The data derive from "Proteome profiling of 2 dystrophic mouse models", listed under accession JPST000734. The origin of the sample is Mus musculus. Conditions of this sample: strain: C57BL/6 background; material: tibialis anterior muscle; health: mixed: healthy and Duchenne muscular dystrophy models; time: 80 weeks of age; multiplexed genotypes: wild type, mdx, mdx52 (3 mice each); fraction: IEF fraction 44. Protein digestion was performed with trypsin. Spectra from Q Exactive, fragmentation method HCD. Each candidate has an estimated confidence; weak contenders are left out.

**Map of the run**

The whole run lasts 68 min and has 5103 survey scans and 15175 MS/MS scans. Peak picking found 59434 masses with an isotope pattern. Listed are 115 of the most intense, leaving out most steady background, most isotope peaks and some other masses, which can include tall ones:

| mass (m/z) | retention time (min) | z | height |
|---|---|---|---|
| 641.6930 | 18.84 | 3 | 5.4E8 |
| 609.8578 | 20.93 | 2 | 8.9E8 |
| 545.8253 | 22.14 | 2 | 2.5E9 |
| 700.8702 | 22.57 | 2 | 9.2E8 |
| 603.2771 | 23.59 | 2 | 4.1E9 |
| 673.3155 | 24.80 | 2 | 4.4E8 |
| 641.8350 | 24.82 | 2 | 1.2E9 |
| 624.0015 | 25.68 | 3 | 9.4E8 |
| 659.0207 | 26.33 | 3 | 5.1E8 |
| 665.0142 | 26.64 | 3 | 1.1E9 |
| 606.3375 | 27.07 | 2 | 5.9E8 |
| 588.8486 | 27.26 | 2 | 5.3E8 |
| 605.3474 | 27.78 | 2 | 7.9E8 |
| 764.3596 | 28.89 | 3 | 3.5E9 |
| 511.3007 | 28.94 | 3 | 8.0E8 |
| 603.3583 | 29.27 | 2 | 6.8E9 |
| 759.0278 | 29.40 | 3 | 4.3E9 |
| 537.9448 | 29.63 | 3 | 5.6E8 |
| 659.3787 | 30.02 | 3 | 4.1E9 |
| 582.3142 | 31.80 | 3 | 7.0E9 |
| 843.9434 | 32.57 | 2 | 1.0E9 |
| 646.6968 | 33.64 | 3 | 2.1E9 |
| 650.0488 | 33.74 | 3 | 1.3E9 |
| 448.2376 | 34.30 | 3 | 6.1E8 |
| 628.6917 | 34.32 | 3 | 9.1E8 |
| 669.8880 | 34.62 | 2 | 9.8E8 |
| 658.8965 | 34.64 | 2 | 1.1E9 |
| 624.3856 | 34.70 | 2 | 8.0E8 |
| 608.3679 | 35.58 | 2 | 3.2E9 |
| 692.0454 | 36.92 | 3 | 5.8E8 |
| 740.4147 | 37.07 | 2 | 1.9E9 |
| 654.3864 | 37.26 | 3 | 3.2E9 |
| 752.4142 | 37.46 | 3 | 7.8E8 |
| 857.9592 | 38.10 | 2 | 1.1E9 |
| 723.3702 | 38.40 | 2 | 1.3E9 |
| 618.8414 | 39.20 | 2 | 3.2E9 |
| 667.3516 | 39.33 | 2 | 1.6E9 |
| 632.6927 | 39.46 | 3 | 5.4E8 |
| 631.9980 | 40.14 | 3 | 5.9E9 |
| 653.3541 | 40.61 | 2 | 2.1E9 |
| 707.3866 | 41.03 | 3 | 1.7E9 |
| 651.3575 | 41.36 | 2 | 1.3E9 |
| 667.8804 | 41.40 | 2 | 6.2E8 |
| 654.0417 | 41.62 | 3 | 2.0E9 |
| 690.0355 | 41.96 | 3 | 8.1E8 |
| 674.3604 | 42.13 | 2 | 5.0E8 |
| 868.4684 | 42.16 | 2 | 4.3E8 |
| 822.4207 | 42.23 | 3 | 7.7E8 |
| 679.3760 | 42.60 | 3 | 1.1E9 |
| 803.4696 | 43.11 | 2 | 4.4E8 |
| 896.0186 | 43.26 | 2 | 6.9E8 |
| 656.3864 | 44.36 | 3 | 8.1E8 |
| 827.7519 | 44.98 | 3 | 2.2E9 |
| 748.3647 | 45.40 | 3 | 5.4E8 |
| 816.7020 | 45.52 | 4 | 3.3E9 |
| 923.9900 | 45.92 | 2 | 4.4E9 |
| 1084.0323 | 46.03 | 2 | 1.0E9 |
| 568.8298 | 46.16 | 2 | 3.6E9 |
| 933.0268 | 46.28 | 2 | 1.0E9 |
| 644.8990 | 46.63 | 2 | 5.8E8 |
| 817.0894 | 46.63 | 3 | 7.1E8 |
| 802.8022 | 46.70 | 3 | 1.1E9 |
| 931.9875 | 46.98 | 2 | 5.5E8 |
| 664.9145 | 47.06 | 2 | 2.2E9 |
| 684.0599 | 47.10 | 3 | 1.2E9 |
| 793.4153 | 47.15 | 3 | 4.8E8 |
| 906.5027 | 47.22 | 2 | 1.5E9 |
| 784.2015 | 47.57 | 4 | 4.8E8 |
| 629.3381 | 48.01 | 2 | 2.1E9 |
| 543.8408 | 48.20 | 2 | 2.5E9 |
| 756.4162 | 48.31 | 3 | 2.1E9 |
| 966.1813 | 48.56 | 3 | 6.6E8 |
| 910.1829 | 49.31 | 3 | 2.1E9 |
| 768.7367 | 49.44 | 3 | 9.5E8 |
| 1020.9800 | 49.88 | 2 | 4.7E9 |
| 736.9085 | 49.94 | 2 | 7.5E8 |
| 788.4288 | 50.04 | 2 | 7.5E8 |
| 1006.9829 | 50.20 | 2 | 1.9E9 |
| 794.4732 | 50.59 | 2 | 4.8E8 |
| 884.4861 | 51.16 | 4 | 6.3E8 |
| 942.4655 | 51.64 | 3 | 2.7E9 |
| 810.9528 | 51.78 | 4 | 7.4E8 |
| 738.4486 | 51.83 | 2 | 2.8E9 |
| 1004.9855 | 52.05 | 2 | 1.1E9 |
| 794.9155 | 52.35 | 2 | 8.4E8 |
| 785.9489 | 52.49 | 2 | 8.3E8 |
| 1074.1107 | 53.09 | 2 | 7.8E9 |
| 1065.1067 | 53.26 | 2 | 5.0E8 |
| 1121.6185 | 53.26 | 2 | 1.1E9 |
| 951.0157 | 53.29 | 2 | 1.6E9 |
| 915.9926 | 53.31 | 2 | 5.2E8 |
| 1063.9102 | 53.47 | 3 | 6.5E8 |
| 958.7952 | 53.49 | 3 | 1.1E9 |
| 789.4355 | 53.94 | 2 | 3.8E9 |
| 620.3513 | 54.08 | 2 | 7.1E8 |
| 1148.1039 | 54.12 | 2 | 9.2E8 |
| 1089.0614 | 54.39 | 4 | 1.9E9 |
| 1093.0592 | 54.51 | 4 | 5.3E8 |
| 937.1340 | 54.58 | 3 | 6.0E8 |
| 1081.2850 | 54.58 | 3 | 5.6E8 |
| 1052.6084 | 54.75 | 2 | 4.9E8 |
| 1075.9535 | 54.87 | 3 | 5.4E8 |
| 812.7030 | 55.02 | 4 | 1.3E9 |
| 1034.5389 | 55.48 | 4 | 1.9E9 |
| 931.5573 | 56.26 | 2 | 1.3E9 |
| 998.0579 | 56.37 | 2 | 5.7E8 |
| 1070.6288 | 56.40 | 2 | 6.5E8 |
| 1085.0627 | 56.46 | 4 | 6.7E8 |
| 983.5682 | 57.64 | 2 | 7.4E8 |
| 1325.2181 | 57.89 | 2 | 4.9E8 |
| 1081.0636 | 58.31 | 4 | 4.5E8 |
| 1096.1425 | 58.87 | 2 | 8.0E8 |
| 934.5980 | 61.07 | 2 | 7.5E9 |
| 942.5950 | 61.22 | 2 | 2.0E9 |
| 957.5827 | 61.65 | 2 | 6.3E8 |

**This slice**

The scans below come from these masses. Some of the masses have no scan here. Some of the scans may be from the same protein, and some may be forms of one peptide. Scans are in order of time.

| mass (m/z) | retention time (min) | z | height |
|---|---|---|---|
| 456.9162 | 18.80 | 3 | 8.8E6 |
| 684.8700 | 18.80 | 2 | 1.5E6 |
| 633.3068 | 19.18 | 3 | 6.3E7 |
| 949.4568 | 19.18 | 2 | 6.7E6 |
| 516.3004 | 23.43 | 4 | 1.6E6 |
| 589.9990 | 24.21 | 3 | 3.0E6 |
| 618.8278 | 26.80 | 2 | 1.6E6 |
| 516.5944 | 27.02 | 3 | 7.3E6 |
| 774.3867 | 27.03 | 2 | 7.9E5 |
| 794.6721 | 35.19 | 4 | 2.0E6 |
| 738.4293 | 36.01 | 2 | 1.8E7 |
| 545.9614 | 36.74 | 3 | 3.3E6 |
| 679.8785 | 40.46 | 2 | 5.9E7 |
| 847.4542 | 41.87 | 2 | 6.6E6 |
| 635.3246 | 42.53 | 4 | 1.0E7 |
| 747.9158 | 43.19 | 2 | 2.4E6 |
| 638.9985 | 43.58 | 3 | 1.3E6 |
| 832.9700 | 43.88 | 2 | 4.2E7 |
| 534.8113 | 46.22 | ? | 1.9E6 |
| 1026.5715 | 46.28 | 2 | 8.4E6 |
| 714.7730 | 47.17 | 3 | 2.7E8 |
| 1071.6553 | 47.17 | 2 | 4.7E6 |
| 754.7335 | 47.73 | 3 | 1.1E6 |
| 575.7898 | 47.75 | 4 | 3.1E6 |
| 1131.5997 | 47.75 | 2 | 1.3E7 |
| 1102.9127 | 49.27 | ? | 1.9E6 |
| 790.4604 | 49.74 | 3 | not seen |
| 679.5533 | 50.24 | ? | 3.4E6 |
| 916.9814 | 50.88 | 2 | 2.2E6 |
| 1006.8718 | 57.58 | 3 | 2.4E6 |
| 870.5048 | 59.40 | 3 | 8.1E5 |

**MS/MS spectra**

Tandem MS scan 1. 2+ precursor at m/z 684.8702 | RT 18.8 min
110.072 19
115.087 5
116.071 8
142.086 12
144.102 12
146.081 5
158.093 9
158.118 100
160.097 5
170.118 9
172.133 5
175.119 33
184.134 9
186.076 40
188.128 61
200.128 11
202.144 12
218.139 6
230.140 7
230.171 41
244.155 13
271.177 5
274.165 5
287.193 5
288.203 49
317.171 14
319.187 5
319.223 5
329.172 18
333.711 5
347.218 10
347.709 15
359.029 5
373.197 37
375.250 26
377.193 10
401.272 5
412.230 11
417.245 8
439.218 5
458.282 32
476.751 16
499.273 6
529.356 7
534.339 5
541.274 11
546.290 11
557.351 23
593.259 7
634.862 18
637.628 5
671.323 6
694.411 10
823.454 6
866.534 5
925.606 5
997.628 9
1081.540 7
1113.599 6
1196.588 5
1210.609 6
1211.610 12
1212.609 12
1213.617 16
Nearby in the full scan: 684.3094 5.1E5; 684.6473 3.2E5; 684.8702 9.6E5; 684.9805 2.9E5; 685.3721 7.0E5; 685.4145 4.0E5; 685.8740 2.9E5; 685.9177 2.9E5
Best candidate: (+229.16)-K(+100.02)VHEEEIR
Confidence: 0.90
Source protein: Desmin (Des, P31001)
Identified fragments:
y1	175.119
y2	288.203
y3	417.245
y4	546.290
b1	458.282
b2	557.351
b3	694.411
b4	823.454
b4^2	412.230
b5^2	476.751
b6	1081.540
b6^2	541.274
y1-17	158.093
y2-17	271.177
a2	529.356
H immonium	110.072
intact tag	230.171

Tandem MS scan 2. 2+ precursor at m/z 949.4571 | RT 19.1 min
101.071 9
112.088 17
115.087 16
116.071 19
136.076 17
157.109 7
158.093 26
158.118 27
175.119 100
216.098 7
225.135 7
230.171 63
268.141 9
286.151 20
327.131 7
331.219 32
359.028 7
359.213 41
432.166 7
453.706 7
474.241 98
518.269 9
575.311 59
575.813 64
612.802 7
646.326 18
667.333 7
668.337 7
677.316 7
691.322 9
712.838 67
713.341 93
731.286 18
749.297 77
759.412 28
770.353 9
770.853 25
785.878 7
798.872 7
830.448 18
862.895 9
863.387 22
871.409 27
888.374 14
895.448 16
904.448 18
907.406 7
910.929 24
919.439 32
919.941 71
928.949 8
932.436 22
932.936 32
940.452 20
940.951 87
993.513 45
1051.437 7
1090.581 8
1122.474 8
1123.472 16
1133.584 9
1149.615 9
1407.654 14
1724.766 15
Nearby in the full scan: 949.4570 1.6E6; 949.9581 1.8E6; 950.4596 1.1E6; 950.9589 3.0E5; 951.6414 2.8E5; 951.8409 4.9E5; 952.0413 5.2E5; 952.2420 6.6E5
Best candidate: (+229.16)-EDC(+57.02)DRYALQSQQR
Confidence: 0.99
Source protein: 3-ketoacyl-CoA thiolase, mitochondrial (Acaa2, Q8BWT1)
Identified fragments:
y1	175.119
y4	518.269
y5	646.326
y6	759.412
y7	830.448
y8	993.513
y9	1149.615
y9^2	575.311
y11^2	712.838
y12^2	770.353
b1	359.213
b2	474.241
b4	749.297
y1-18	157.109
y1-17	158.093
y2-17	286.151
y11-17	1407.654
b4-18	731.286
b5-17	888.374
b6-17	1051.437
b7-17	1122.474
a1	331.219
precursor-18^2	940.452
precursor-17^2	940.951
int QS	216.098
int C(+57.02)DR	432.166
Q immonium	101.071
R-17 immonium	112.088
Y immonium	136.076
intact tag	230.171
y9^2 iso1	575.813
y11^2 iso1	713.341

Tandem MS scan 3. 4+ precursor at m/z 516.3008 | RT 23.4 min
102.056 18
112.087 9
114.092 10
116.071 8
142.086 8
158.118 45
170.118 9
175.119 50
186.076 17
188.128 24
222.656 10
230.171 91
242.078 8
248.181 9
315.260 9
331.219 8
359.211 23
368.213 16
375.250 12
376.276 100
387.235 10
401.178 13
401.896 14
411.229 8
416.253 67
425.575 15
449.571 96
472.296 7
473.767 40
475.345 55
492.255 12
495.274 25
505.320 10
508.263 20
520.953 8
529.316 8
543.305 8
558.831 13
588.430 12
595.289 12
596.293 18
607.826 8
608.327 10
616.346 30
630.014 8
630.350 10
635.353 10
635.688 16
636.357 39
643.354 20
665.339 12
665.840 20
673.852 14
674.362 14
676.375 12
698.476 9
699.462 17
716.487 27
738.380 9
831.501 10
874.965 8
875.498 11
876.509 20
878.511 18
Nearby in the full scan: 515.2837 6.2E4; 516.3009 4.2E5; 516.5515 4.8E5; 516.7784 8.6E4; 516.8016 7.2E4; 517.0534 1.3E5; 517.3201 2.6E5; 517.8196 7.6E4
Best candidate: (+229.16)-EK(+229.16)DDREDQLVK(+229.16)
Confidence: 0.99
Source protein: CAP-Gly domain-containing linker protein 1 (Clip1, Q922J3)
Identified fragments:
y1	376.276
y2	475.345
y3	588.430
y4	716.487
y7^2	558.831
b1	359.211
b3	831.501
b3^2	416.253
b4^2	473.767
b5^3	368.213
b6^3	411.229
b7^2	673.852
b7^3	449.571
b8^3	492.255
y4-18	698.476
y4-17	699.462
b5-17^2	543.305
b6-17^2	607.826
b7-17^2	665.339
a1	331.219
int DRE	401.178
E immonium	102.056
R-17 immonium	112.087
intact tag	230.171
b6-17^2 iso1	608.327

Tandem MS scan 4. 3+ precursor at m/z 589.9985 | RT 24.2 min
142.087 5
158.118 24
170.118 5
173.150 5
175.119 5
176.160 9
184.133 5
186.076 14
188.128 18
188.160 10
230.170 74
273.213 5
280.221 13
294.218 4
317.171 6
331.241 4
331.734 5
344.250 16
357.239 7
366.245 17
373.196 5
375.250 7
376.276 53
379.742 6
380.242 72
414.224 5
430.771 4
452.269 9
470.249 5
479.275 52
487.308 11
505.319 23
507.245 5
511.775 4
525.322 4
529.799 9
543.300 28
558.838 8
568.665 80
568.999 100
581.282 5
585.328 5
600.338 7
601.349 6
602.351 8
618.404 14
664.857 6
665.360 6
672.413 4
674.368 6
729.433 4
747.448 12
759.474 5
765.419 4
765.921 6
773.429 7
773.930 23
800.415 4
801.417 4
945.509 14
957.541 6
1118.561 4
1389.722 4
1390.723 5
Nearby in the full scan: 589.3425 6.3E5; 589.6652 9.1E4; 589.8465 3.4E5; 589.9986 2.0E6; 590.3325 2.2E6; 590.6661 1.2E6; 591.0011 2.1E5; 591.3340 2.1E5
Best candidate: (+229.16)-K(+229.16)GDM(+15.99)DELEK(+229.16)
Confidence: 0.99
Source protein: Structural maintenance of chromosomes protein 1A (Smc1a, Q9CU62)
Identified fragments:
y1	376.276
y2	505.319
y3	618.404
y4	747.448
b1^2	294.218
b3	759.474
b3^2	380.242
y2-18	487.308
y4-18	729.433
y6-64	945.509
b5-64	957.541
precursor-64^3	568.665
intact tag	230.170
precursor-64^3 iso1	568.999

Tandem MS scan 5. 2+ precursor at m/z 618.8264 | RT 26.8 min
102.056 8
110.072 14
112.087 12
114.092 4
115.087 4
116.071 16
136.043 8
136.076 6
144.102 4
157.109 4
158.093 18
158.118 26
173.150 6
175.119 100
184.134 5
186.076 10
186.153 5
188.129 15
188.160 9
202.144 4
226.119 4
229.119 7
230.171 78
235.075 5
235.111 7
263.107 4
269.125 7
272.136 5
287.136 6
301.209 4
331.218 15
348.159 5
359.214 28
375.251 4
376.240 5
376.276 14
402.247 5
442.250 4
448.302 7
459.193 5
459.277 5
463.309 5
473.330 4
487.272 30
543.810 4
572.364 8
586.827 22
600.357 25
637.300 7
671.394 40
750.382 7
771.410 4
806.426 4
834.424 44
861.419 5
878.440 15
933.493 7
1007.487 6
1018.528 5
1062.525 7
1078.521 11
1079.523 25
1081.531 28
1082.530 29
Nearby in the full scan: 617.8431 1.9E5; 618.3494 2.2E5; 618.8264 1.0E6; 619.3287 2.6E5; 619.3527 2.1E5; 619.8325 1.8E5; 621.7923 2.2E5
Best candidate: (+229.16)-EAGM(+15.99)SVLER
Confidence: 0.30
Source protein: Tankyrase 1 binding protein 1 (Tnks1bp1, A0A571BEG9), if the peptide is right
Identified fragments:
y1	175.119
y6	750.382
y8	878.440
b1	359.214
b3	487.272
b7	933.493
b8	1062.525
y1-18	157.109
y1-17	158.093
y2-17	287.136
y8-17	861.419
a1	331.218
a3	459.277
precursor-64^2	586.827
E immonium	102.056
R-17 immonium	112.087
intact tag	230.171

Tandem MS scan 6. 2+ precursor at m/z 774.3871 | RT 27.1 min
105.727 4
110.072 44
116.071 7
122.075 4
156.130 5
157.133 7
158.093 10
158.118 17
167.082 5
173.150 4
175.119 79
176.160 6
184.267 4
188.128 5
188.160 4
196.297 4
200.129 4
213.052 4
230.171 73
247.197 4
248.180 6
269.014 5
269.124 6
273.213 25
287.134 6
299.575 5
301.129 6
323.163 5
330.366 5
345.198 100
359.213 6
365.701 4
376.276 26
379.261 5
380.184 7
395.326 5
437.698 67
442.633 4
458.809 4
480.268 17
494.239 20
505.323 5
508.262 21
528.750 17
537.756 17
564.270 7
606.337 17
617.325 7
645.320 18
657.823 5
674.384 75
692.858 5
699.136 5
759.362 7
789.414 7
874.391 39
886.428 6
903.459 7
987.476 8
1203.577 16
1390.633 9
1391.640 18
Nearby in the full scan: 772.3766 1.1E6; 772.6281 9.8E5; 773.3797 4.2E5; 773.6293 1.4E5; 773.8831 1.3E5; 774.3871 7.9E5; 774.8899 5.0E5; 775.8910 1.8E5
Best candidate: (+229.16)-DYHNDLSAVER
Confidence: 0.99
Source protein: Kelch-like protein 22 (Klhl22, Q99JN2)
Identified fragments:
y1	175.119
y6	674.384
y7	789.414
y8	903.459
y10	1203.577
b1	345.198
b2	508.262
b3	645.320
b4	759.362
b5	874.391
b5^2	437.698
b6	987.476
b6^2	494.239
b7^2	537.756
y1-17	158.093
y2-17	287.134
y8-17	886.428
b7-18^2	528.750
b8-18^2	564.270
a2	480.268
a3	617.325
int YH	301.129
H immonium	110.072
intact tag	230.171

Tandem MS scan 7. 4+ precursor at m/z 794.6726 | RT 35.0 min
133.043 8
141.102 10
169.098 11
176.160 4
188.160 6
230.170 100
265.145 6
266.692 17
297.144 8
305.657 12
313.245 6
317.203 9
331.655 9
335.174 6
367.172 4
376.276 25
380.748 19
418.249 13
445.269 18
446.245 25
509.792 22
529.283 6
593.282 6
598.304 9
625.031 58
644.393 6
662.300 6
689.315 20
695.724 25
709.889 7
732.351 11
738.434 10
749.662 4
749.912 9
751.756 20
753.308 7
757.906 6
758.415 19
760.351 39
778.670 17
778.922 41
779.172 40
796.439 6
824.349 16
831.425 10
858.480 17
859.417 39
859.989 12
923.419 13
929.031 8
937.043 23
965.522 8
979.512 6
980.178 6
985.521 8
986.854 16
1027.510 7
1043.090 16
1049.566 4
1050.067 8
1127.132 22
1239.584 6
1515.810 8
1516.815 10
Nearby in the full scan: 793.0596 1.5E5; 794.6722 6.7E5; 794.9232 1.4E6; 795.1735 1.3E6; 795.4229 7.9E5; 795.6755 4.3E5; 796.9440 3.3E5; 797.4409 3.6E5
Best candidate: (+229.16)-SEM(+15.99)C(+57.02)AVPAPDK(+229.16)PALSEEEVERK(+229.16)
Confidence: 0.99
Source protein: Eukaryotic translation initiation factor 4 gamma 3 (Eif4g3, Q80XI3)
Identified fragments:
y1	376.276
y2^2	266.692
y4^2	380.748
y5^2	445.269
y6^2	509.792
y10^2	709.889
y11	1515.810
y11^2	758.415
y12^2	937.043
y12^3	625.031
y14^2	1043.090
y14^3	695.724
y16^2	1127.132
y16^3	751.756
b1	317.203
b2	446.245
b3	593.282
b4	753.308
b5	824.349
b6	923.419
y3-17	644.393
b3-64	529.283
b4-64	689.315
b5-64	760.351
b6-64	859.417
b8-64	1027.510
b10-64	1239.584
a2	418.249
precursor-64^4	778.670
int PA-28	141.102
int PA	169.098
int PAPDK(+229.16)	738.434
C(cam) immonium	133.043
intact tag	230.170
precursor-64^4 iso1	778.922
precursor-64^4 iso2	779.172
y11 iso1	1516.815

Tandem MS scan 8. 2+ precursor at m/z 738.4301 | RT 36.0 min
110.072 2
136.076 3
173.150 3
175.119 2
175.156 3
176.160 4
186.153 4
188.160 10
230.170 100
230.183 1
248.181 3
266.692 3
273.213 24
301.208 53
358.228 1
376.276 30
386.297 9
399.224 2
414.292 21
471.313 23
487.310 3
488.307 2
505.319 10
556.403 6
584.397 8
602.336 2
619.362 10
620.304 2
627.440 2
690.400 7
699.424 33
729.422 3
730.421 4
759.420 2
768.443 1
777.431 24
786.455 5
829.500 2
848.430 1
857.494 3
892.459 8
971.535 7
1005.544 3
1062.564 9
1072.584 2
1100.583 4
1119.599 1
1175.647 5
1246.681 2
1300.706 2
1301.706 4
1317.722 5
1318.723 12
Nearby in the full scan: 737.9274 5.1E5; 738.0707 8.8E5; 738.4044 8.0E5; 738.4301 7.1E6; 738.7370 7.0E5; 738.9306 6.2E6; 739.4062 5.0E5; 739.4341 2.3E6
Best candidate: (+229.16)-ALGLDSANEK(+229.16)
Confidence: 0.99
Source protein: Peptidyl-prolyl cis-trans isomerase FKBP5 (Fkbp5, Q64378)
Identified fragments:
y1	376.276
y2	505.319
y3	619.362
y4	690.400
y5	777.431
y6	892.459
y7	1005.544
y8	1062.564
y9	1175.647
b1	301.208
b2	414.292
b3	471.313
b4	584.397
b5	699.424
b6	786.455
b7	857.494
b8	971.535
b9	1100.583
y2-18	487.310
y3-17	602.336
y5-18	759.420
b6-18	768.443
a1	273.213
a2	386.297
a4	556.403
a7	829.500
a9	1072.584
precursor-18^2	729.422
int LGLD	399.224
intact tag	230.170

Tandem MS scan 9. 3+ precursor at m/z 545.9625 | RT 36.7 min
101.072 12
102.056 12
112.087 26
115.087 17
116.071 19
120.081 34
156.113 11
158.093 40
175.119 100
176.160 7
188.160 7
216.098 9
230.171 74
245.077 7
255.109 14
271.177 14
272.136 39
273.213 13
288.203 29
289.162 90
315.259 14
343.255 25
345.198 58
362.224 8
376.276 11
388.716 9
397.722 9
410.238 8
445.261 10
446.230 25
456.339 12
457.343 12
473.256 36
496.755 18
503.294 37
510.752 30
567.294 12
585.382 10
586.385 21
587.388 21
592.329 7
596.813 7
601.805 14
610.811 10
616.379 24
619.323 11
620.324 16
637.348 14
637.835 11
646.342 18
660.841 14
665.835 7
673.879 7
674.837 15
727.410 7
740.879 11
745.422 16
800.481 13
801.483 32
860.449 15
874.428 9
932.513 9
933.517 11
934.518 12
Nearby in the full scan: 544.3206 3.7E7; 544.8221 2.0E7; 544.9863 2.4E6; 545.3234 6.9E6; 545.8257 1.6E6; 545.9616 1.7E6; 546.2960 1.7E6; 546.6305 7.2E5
Best candidate: (+229.16)-DQFRDEISQLR
Confidence: 0.99
Source protein: Friend virus susceptibility protein 1 (Fv1, P70213)
Identified fragments:
y1	175.119
y2	288.203
y4	503.294
y5	616.379
y6	745.422
y7	860.449
y10^2	646.342
b1	345.198
b2	473.256
b3	620.324
b4^2	388.716
b5^2	446.230
b6^2	510.752
b7^2	567.294
b8^2	610.811
b9^2	674.837
y1-17	158.093
y2-17	271.177
y6-18	727.410
y10-17^2	637.835
b5-17	874.428
b8-18^2	601.805
b9-18^2	665.835
a2	445.261
a3	592.329
int SQ	216.098
int DE	245.077
int RD	272.136
Q immonium	101.072
E immonium	102.056
R-17 immonium	112.087
F immonium	120.081
intact tag	230.171

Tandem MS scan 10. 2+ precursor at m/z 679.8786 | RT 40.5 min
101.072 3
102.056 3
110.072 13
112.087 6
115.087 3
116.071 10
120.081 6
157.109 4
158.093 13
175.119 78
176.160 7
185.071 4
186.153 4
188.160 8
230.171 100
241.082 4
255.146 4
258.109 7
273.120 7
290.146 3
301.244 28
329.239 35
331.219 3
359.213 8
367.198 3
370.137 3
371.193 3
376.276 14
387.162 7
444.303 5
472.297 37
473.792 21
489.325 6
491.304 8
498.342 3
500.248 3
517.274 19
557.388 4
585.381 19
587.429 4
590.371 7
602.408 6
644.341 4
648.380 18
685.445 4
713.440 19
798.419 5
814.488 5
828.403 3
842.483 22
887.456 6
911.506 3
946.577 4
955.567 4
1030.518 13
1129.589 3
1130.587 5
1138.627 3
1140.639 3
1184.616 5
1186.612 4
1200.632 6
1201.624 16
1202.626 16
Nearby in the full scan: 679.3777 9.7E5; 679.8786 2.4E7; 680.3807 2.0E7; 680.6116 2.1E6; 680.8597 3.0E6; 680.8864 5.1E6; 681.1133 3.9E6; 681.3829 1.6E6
Best candidate: (+229.16)-VE(+14.02)LQELNDR
Confidence: 0.90
Source protein: Desmin (Des, P31001) (or a close relative)
Identified fragments:
y1	175.119
y2	290.146
y4	517.274
y7	887.456
y8	1030.518
b1	329.239
b2	472.297
b3	585.381
b4	713.440
b5	842.483
b6	955.567
y1-18	157.109
y1-17	158.093
y2-17	273.120
y3-17	387.162
y4-17	500.248
a1	301.244
a2	444.303
a3	557.388
a4	685.445
a5	814.488
int QE	258.109
int LQE	371.193
Q immonium	101.072
E immonium	102.056
R-17 immonium	112.087
intact tag	230.171

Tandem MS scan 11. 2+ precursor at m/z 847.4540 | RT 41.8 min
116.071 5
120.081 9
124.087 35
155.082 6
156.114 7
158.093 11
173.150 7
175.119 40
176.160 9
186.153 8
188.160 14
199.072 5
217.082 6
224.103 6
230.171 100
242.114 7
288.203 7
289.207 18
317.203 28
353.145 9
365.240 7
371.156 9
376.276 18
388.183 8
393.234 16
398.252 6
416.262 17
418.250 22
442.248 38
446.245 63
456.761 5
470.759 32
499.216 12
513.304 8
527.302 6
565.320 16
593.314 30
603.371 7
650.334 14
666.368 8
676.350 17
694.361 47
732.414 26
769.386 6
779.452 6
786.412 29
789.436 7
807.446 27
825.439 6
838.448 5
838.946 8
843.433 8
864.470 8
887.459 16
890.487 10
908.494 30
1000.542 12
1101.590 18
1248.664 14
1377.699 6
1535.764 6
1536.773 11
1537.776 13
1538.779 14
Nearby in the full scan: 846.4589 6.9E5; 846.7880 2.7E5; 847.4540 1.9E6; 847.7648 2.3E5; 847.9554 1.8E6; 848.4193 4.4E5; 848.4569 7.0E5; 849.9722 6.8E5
Best candidate: (+229.16)-SQ(+0.98)FTITPGSEQIR
Confidence: 0.99
Source protein: Aconitate hydratase, mitochondrial (Aco2, Q99KI0)
Identified fragments:
y1	175.119
y2	288.203
y3	416.262
y7	786.412
y8	887.459
y9	1000.542
y10	1101.590
y11	1248.664
y12	1377.699
b1	317.203
b2	446.245
b3	593.314
b4	694.361
b5	807.446
b6	908.494
y1-17	158.093
y3-18	398.252
y7-17	769.386
b4-18	676.350
b5-18	789.436
b6-18	890.487
a1	289.207
a2	418.250
a3	565.320
a4	666.368
a5	779.452
precursor-18^2	838.448
precursor-17^2	838.946
int PG	155.082
int SE-18	199.072
int SE	217.082
int PGS-18	224.103
int PGS	242.114
int PGSE	371.156
int PGSEQ	499.216
F immonium	120.081
intact tag	230.171

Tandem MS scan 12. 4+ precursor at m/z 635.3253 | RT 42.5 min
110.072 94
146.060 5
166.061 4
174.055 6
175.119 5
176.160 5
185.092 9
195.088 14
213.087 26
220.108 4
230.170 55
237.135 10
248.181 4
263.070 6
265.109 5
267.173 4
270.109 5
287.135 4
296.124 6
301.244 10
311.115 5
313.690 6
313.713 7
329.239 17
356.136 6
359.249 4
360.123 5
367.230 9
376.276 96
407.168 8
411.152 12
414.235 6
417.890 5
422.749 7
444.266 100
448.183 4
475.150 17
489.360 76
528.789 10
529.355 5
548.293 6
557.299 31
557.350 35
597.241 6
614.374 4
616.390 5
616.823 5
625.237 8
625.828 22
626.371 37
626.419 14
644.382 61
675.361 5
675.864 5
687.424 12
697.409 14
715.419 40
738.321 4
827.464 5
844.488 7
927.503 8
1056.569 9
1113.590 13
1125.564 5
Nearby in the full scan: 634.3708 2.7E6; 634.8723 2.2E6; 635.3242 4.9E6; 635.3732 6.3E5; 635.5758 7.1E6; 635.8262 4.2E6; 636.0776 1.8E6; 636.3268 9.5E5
Best candidate: (+229.16)-VDISAPDM(+15.99)DVHGPDW(+31.99)HLK(+229.16)
Confidence: 0.90
Source protein: AHNAK nucleoprotein (Ahnak, E9Q616)
Identified fragments:
y1	376.276
y2	489.360
y3	626.419
y3^2	313.713
y4	844.488
y4^2	422.749
y6	1056.569
y6^2	528.789
y7	1113.590
y7^2	557.299
y8^2	625.828
y9^2	675.361
b1	329.239
b2	444.266
b3	557.350
b4	644.382
b5	715.419
b7	927.503
y1-17	359.249
y4-17	827.464
y4-17^2	414.235
y7-18^2	548.293
y8-18^2	616.823
b4-18	626.371
b5-18	697.409
b9-64	1125.564
a1	301.244
a3	529.355
a4	616.390
a5	687.424
int PD-28	185.092
int HG	195.088
int PD	213.087
int VH	237.135
int DM(+15.99)	263.070
int GPD	270.109
int W(+31.99)H	356.136
int PDM(+15.99)	360.123
int HGPD	407.168
int PDM(+15.99)D	475.150
H immonium	110.072
intact tag	230.170
y9^2 iso1	675.864

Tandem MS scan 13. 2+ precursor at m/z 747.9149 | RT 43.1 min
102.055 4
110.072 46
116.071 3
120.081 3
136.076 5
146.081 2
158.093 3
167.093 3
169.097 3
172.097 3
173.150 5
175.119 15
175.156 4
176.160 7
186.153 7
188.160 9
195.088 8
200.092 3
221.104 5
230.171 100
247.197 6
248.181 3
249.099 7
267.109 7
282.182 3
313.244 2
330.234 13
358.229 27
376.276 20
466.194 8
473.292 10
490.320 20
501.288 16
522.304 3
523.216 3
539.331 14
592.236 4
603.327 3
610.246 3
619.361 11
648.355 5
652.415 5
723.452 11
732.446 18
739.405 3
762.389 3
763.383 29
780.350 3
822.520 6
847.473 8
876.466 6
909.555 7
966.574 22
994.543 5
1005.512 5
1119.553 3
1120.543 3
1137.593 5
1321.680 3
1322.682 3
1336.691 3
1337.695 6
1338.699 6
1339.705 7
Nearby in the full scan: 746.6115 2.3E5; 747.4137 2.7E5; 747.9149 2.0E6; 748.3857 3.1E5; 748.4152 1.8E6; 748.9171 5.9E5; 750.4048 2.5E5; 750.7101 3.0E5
Best candidate: (+229.16)-QE(+14.02)FDLENK(+229.16)
Confidence: 0.90
Source protein: Phosphoglucomutase-like protein 5 (Pgm5, Q8BZF8)
Identified fragments:
y1	376.276
y2	490.320
y3	619.361
y4	732.446
y5	847.473
y6	994.543
y7	1137.593
b1	358.229
b2	501.288
b3	648.355
b4	763.383
b5	876.466
b6	1005.512
b7	1119.553
a1	330.234
a2	473.292
precursor-17^2	739.405
E immonium	102.055
F immonium	120.081
intact tag	230.171

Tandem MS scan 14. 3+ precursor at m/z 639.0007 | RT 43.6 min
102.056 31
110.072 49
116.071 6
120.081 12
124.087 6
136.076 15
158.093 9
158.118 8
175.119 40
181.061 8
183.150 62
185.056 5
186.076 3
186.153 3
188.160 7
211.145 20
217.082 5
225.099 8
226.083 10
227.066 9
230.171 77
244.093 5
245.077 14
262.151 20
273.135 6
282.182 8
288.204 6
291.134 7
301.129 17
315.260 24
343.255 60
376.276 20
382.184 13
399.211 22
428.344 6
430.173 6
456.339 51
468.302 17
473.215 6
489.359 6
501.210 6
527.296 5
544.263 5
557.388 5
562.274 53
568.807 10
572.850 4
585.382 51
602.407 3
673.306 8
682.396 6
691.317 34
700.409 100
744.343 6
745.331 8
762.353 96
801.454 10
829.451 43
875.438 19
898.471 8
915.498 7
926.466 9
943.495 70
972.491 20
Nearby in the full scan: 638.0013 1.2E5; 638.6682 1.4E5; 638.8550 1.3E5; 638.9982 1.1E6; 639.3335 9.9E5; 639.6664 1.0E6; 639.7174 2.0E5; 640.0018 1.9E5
Best candidate: (+229.16)-ILEDENPLAEYHSR
Confidence: 0.99
Source protein: Activating signal cointegrator 1 (Trip4, Q9QXN3)
Identified fragments:
y1	175.119
y2	262.151
y3	399.211
y4	562.274
y5	691.317
y6	762.353
y7	875.438
y8	972.491
b1	343.255
b2	456.339
b3	585.382
b4	700.409
b5	829.451
b6	943.495
y1-17	158.093
y3-17	382.184
y4-18	544.263
y5-18	673.306
y6-18	744.343
y6-17	745.331
b4-18	682.396
b6-17	926.466
a1	315.260
a2	428.344
a3	557.388
a5	801.454
a6	915.498
int PL-28	183.150
int PL	211.145
int ED-28	217.082
int HS	225.099
int EN-18	226.083
int ED-18	227.066
int EN	244.093
int ED	245.077
int YH-28	273.135
int PLA	282.182
int YH	301.129
int EYH	430.173
int AEYH	501.210
E immonium	102.056
H immonium	110.072
Y immonium	136.076
intact tag	230.171

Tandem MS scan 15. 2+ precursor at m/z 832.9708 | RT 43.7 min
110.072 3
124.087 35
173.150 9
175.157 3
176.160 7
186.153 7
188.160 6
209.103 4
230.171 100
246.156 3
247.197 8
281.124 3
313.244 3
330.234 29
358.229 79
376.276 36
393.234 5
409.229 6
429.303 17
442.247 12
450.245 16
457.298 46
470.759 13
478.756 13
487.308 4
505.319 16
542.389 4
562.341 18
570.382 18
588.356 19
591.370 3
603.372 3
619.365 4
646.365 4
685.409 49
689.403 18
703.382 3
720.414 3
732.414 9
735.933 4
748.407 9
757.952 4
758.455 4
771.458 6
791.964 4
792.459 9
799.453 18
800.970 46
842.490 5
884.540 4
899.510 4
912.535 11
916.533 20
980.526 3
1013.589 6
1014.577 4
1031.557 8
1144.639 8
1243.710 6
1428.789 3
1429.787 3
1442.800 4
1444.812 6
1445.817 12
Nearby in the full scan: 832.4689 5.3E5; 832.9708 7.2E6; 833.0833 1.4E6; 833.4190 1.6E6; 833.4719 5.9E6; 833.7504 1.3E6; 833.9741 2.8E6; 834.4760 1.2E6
Best candidate: (+229.16)-QVLDNLTM(+15.99)EK(+229.16)
Confidence: 0.99
Source protein: Keratin, type I cytoskeletal 9 (KRT9, P35527, Homo sapiens) (or a close relative), a common contaminant
Identified fragments:
y1	376.276
y2	505.319
y6	980.526
b1	358.229
b2	457.298
b3	570.382
b4	685.409
b5	799.453
b6	912.535
b7	1013.589
y2-18	487.308
y3-64	588.356
y4-64	689.403
y6-64	916.533
y7-64	1031.557
y8-64	1144.639
y9-64	1243.710
a1	330.234
a2	429.303
a3	542.389
a5	771.458
a6	884.540
precursor-64^2	800.970
intact tag	230.171

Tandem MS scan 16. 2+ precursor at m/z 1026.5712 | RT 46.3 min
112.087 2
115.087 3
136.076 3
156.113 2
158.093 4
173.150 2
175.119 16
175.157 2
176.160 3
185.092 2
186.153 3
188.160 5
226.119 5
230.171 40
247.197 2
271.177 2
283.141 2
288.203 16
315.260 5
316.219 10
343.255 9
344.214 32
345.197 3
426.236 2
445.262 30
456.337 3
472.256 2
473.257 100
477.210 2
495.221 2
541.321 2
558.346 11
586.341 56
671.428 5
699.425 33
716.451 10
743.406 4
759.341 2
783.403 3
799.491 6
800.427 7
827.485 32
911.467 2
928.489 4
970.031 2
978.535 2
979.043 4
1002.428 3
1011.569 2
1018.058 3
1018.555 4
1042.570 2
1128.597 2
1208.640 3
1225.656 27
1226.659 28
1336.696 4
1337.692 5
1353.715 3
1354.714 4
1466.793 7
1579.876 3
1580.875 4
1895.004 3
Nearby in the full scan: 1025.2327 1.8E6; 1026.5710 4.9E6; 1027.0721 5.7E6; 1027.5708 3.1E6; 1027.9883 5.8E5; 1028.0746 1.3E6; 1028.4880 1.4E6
Best candidate: (+229.16)-NEILQPSLQGPQTELR
Confidence: 0.99
Source protein: Kelch-like protein 22 (Klhl22, Q99JN2)
Identified fragments:
y1	175.119
y2	288.203
y6	743.406
y7	800.427
y8	928.489
y10	1128.597
y11	1225.656
y12	1353.715
y13	1466.793
y14	1579.876
b1	344.214
b2	473.257
b3	586.341
b4	699.425
b5	827.485
b7	1011.569
y1-17	158.093
y2-17	271.177
y7-17	783.403
y8-17	911.467
y11-17	1208.640
y12-17	1336.696
a1	316.219
a2	445.262
a3	558.346
a4	671.428
a5	799.491
precursor-17^2	1018.058
int PS	185.092
int QP	226.119
int QGP	283.141
int LQPS	426.236
R-17 immonium	112.087
intact tag	230.171
precursor-17^2 iso1	1018.555
y11 iso1	1226.659
y12-17 iso1	1337.692
y12 iso1	1354.714
y14 iso1	1580.875

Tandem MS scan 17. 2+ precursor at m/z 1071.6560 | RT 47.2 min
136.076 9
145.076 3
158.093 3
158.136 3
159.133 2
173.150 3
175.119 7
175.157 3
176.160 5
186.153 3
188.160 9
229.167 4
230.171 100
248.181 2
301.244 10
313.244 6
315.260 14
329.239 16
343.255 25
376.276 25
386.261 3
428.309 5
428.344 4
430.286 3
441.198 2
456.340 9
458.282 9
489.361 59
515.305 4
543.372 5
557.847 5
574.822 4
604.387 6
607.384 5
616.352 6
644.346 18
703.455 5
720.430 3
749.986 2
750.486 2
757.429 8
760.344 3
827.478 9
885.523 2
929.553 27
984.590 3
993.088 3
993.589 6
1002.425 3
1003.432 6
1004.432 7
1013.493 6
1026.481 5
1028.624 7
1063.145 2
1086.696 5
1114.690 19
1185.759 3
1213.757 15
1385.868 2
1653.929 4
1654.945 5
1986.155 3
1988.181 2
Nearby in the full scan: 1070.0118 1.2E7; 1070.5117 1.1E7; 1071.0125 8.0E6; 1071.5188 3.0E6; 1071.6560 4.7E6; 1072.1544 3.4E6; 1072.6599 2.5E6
Best candidate: (+229.16)-VEGEIK(+229.16)VPEVDIK(+229.16)
Confidence: 0.99
Source protein: AHNAK nucleoprotein (Ahnak, E9Q616)
Identified fragments:
y1	376.276
y2	489.361
y3	604.387
y4	703.455
y6	929.553
y7	1028.624
y8	1385.868
y9^2	749.986
b1	329.239
b2	458.282
b3	515.305
b4	644.346
b5	757.429
b6	1114.690
b6^2	557.847
b7	1213.757
b7^2	607.384
b9^2	720.430
b11^2	827.478
a1	301.244
a2	430.286
a4	616.352
a6	1086.696
a7	1185.759
precursor-17^2	1063.145
int PEVD	441.198
intact tag	230.171
y9^2 iso1	750.486

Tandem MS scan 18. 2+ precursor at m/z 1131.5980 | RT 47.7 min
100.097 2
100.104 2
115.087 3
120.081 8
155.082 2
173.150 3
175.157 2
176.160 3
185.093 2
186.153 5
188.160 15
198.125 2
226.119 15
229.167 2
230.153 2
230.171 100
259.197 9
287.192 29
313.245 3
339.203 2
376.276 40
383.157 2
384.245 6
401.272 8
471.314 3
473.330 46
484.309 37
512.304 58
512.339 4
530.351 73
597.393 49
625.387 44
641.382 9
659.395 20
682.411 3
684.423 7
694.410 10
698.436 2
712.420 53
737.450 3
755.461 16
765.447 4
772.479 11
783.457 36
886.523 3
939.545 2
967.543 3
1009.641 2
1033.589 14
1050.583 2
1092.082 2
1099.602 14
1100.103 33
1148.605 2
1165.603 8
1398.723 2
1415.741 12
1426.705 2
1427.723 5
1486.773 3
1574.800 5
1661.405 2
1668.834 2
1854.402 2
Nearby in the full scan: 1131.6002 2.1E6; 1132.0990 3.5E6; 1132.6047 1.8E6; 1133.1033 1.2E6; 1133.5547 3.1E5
Best candidate: (+229.16)-GPQISAPSM(+15.99)DFNLEGPK(+229.16)
Confidence: 0.99
Source protein: AHNAK nucleoprotein (Ahnak, E9Q616)
Identified fragments:
y1	376.276
y2	473.330
y3	530.351
y4	659.395
y5	772.479
y6	886.523
y7	1033.589
b1	287.192
b2	384.245
b3	512.304
b4	625.387
b5	712.420
b6	783.457
b8	967.543
y3-18	512.339
y4-18	641.382
y11-64	1415.741
y12-64	1486.773
b5-18	694.410
b6-18	765.447
b9-64	1050.583
b10-64	1165.603
a1	259.197
a3	484.309
a4	597.393
a5	684.423
a6	755.461
a8	939.545
precursor-64^2	1099.602
int GP	155.082
int PS	185.093
int PQ-28	198.125
int PQ	226.119
int PQI	339.203
F immonium	120.081
intact tag	230.171
precursor-64^2 iso1	1100.103

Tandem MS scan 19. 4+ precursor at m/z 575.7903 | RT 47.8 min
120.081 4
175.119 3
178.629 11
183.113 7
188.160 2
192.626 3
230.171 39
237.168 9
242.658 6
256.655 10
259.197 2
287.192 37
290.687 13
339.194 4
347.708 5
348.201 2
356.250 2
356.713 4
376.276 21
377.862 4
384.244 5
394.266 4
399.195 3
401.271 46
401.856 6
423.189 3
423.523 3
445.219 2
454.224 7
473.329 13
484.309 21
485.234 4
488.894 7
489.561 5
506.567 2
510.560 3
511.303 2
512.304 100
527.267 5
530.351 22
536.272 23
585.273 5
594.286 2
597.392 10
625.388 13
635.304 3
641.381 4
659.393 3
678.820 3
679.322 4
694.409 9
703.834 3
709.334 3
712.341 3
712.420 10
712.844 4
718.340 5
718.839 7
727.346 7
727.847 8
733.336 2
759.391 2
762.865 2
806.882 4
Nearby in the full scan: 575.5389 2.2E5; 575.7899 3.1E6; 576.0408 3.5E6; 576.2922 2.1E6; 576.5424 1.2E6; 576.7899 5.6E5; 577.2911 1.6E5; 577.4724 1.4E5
Against scan 18, the neutral mass is about 37.95 Da heavier. The peaks in common include scan 18's b1, b2, b3, b4, b5, y1, y2 and y3.
Best candidate: (+229.16)-GPQISAPSM(+15.99)DFNLEGPK(+229.16) with a calcium ion in place of two protons (+37.947 Da); the site is not settled
Confidence: 0.80
Runners-up: (+229.16)-GPQISAP(+15.99)SMDFNLEGPK(+229.16), carrying a calcium ion in place of two protons (+37.947 Da) at an undetermined site (0.10)
The site of the modification is ambiguous.
Source protein: AHNAK nucleoprotein (Ahnak, E9Q616)
Identified fragments for the first candidate:
y1	376.276
y2	473.329
y2^2	237.168
y3	530.351
y7^2	536.272
b1	287.192
b2	384.244
b3	512.304
b4	625.388
b5	712.420
y6-17^2	454.224
y7-18^2	527.267
y8-17^2	585.273
b5-18	694.409
a1	259.197
a2	356.250
a3	484.309
a4	597.392
F immonium	120.081
intact tag	230.171

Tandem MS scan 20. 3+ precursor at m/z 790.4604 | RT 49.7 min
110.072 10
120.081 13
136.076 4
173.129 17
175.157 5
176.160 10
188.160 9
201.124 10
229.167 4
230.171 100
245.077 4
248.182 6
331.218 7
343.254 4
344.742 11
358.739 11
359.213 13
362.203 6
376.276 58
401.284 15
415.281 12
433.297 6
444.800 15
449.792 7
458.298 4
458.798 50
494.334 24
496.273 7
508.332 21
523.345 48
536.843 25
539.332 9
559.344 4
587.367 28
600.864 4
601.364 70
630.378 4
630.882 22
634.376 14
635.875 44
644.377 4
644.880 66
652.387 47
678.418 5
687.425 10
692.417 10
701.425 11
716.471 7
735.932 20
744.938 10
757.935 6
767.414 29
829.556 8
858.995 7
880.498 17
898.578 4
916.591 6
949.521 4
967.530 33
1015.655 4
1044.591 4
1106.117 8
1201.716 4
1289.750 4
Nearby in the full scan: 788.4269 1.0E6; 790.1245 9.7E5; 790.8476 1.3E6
Best candidate: (+229.16)-EK(+229.16)LSVGESISLDEFK(+229.16) isolated at M+1
Confidence: 0.99
Source protein: Calcium uptake protein 2, mitochondrial (Micu2, Q8CD10)
Identified fragments:
y1	376.276
y2	523.345
y3	652.387
y4	767.414
y5	880.498
y6	967.530
b1	359.213
b2	716.471
b2^2	358.739
b3	829.556
b3^2	415.281
b4	916.591
b4^2	458.798
b5	1015.655
b5^2	508.332
b6^2	536.843
b7	1201.716
b7^2	601.364
b8^2	644.880
b9^2	701.425
b10^2	744.938
b12^2	858.995
y3-18	634.376
y6-18	949.521
b4-18	898.578
b4-18^2	449.792
b8-18^2	635.875
b9-18^2	692.417
b10-18^2	735.932
a1	331.218
int LS-28	173.129
int LS	201.124
int DE	245.077
F immonium	120.081
intact tag	230.171

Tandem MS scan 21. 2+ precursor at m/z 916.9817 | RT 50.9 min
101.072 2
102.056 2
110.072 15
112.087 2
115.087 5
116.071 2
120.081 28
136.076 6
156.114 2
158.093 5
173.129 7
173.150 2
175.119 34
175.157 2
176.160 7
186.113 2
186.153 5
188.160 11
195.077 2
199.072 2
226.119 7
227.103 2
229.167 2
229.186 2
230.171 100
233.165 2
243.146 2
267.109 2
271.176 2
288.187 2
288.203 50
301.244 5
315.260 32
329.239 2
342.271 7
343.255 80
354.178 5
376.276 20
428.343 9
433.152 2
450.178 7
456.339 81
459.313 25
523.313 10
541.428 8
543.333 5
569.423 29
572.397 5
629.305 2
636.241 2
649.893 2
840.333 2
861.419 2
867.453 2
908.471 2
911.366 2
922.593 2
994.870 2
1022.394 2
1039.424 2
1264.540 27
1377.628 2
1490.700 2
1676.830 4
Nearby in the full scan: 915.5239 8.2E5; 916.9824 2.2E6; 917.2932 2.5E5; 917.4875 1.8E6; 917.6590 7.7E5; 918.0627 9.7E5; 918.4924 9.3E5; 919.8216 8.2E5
Best candidate: (+229.16)-LLLPQQAGFGEC(+57.02)DR
Confidence: 0.99
Source protein: Endonuclease domain-containing 1 protein (Endod1, Q8C522)
Identified fragments:
y1	175.119
y3	450.178
y5	636.241
y7	840.333
y8	911.366
y9	1039.424
y11	1264.540
y12	1377.628
y13	1490.700
b1	343.255
b2	456.339
b3	569.423
b6	922.593
y1-17	158.093
y3-17	433.152
y9-17	1022.394
a1	315.260
a2	428.343
a3	541.428
precursor-17^2	908.471
int PQ	226.119
int PQQ	354.178
int PQQAGF	629.305
Q immonium	101.072
E immonium	102.056
R-17 immonium	112.087
F immonium	120.081
intact tag	230.171

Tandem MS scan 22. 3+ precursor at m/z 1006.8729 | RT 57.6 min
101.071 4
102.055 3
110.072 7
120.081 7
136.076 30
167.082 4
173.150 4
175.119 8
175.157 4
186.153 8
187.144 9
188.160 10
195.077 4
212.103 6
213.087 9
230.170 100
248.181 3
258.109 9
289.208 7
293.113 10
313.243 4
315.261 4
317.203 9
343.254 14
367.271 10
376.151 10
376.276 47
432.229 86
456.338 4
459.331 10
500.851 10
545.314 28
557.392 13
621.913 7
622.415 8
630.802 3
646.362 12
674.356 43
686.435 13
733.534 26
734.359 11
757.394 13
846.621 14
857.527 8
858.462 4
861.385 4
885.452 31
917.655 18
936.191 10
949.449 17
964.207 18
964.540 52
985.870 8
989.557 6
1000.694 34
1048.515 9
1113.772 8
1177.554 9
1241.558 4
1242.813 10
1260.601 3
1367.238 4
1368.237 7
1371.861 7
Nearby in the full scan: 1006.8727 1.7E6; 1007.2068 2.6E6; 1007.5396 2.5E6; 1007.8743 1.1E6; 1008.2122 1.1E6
Best candidate: (+229.16)-SDLEM(+15.99)QYETLQEELM(+15.99)ALK(+229.16)K(+229.16)
Confidence: 0.99
Source protein: Keratin, type I cytoskeletal 9 (KRT9, P35527, Homo sapiens) (or a close relative), a common contaminant
Identified fragments:
y1	376.276
y2	733.534
y2^2	367.271
y3	846.621
y4	917.655
y4^2	459.331
b1	317.203
b2	432.229
b3	545.314
b4	674.356
b6	949.449
b8	1241.558
y5-64	1000.694
y6-64	1113.772
y7-64	1242.813
y8-64	1371.861
b5-64	757.394
b6-64	885.452
b7-64	1048.515
b8-64	1177.554
a1	289.208
a4	646.362
Q immonium	101.071
E immonium	102.055
Y immonium	136.076
intact tag	230.170

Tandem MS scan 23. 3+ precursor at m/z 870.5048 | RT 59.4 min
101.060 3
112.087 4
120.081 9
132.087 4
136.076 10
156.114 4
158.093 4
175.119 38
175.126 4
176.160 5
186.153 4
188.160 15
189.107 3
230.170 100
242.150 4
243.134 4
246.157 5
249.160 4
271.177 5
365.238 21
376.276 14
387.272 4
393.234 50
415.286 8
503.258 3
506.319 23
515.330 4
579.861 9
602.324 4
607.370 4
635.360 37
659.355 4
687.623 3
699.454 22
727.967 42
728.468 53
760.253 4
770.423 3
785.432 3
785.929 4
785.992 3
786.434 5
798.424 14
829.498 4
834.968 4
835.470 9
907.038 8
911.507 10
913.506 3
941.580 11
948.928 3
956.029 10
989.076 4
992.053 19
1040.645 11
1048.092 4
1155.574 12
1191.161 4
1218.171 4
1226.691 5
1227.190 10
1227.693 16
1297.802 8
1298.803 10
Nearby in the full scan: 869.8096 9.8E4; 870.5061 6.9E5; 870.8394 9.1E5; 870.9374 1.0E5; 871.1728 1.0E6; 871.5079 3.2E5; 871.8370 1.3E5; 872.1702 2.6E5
Best candidate: (+229.16)-YLEYLEDGK(+229.16)VLEALQVLR
Confidence: 0.99
Source protein: WD repeat-containing protein 26 (Wdr26, Q8C6G8)
Identified fragments:
y1	175.119
y3	387.272
y4	515.330
y6	699.454
y8	941.580
y9	1040.645
y11^2	727.967
b1	393.234
b2	506.319
b3	635.360
b4	798.424
b5	911.507
b7	1155.574
b9^2	785.432
b10^2	834.968
b12^2	956.029
b14^2	1048.092
y1-17	158.093
y2-17	271.177
a1	365.238
a3	607.370
int LQ	242.150
int LE	243.134
int GK(+229.16)	415.286
int EDGK(+229.16)	659.355
R-17 immonium	112.087
Y immonium	136.076
intact tag	230.170
y11^2 iso1	728.468
b9^2 iso1	785.929
b9^2 iso2	786.434
b10^2 iso1	835.470

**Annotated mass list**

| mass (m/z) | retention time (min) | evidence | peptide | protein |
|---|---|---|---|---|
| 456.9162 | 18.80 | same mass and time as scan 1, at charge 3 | (+229.16)-K(+100.02)VHEEEIR | Des |
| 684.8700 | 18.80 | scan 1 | (+229.16)-K(+100.02)VHEEEIR | Des |
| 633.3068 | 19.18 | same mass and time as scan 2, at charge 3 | (+229.16)-EDC(+57.02)DRYALQSQQR | Acaa2 |
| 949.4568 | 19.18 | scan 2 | (+229.16)-EDC(+57.02)DRYALQSQQR | Acaa2 |
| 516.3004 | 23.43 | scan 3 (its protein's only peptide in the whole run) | (+229.16)-EK(+229.16)DDREDQLVK(+229.16) | Clip1 (rests on one peptide) |
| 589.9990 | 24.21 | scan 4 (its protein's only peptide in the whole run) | (+229.16)-K(+229.16)GDM(+15.99)DELEK(+229.16) | Smc1a (rests on one peptide) |
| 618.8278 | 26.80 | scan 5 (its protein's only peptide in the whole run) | (+229.16)-EAGM(+15.99)SVLER (only a guess) | Tnks1bp1, if the peptide is right (rests on one peptide) |
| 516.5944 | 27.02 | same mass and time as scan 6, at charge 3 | (+229.16)-DYHNDLSAVER | Klhl22 |
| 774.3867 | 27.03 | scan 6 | (+229.16)-DYHNDLSAVER | Klhl22 |
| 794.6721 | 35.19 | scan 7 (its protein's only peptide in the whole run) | (+229.16)-SEM(+15.99)C(+57.02)AVPAPDK(+229.16)PALSEEEVERK(+229.16) | Eif4g3 (rests on one peptide) |
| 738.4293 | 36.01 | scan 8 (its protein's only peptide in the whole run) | (+229.16)-ALGLDSANEK(+229.16) | Fkbp5 (rests on one peptide) |
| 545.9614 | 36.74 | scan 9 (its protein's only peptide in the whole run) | (+229.16)-DQFRDEISQLR | Fv1 (rests on one peptide) |
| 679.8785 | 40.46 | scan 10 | (+229.16)-VE(+14.02)LQELNDR | Des (or a close relative) |
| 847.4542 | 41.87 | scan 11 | (+229.16)-SQ(+0.98)FTITPGSEQIR | Aco2 |
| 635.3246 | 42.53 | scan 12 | (+229.16)-VDISAPDM(+15.99)DVHGPDW(+31.99)HLK(+229.16) | Ahnak |
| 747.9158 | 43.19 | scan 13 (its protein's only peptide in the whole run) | (+229.16)-QE(+14.02)FDLENK(+229.16) | Pgm5 (rests on one peptide) |
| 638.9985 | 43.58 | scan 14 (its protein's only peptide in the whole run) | (+229.16)-ILEDENPLAEYHSR | Trip4 (rests on one peptide) |
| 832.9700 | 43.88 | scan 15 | (+229.16)-QVLDNLTM(+15.99)EK(+229.16) | KRT9 of Homo sapiens (or a close relative), a contaminant |
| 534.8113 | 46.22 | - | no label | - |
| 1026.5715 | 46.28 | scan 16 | (+229.16)-NEILQPSLQGPQTELR | Klhl22 |
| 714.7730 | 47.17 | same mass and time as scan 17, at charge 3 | (+229.16)-VEGEIK(+229.16)VPEVDIK(+229.16) | Ahnak |
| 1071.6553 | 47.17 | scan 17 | (+229.16)-VEGEIK(+229.16)VPEVDIK(+229.16) | Ahnak |
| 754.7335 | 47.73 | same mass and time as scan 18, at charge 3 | (+229.16)-GPQISAPSM(+15.99)DFNLEGPK(+229.16) | Ahnak |
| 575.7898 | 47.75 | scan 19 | (+229.16)-GPQISAPSM(+15.99)DFNLEGPK(+229.16) plus a calcium ion in place of two protons (+37.947 Da), site not determined (site uncertain) | Ahnak |
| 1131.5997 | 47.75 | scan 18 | (+229.16)-GPQISAPSM(+15.99)DFNLEGPK(+229.16) | Ahnak |
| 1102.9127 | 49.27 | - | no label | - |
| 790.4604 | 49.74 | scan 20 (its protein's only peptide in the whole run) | (+229.16)-EK(+229.16)LSVGESISLDEFK(+229.16) isolated at M+1 | Micu2 (rests on one peptide) |
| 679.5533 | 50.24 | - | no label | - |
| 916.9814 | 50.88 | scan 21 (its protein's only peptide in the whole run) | (+229.16)-LLLPQQAGFGEC(+57.02)DR | Endod1 (rests on one peptide) |
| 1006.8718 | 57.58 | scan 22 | (+229.16)-SDLEM(+15.99)QYETLQEELM(+15.99)ALK(+229.16)K(+229.16) | KRT9 of Homo sapiens (or a close relative), a contaminant |
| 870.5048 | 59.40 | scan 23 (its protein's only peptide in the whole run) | (+229.16)-YLEYLEDGK(+229.16)VLEALQVLR | Wdr26 (rests on one peptide) |

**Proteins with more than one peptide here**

- Scans 1 and 10: 2 peptides of Desmin (Des, P31001). These scans cover residues 109-117 and 240-247 of its 469 residues. 1 of the peptides could also come from a close relative.
- Scans 6 and 16: 2 peptides of Kelch-like protein 22 (Klhl22, Q99JN2). These scans cover residues 279-294 and 408-418 of its 634 residues.
- Scans 12, 17, 18 and 19: 3 peptides of AHNAK nucleoprotein (Ahnak, E9Q616). These scans cover residues 2590-2602, 4076-4093 and 5224-5240 of its 5656 residues.
- Scans 15 and 22: 2 peptides of Keratin, type I cytoskeletal 9 (KRT9, P35527, Homo sapiens), a common contaminant. These scans cover residues 262-290 of its 623 residues.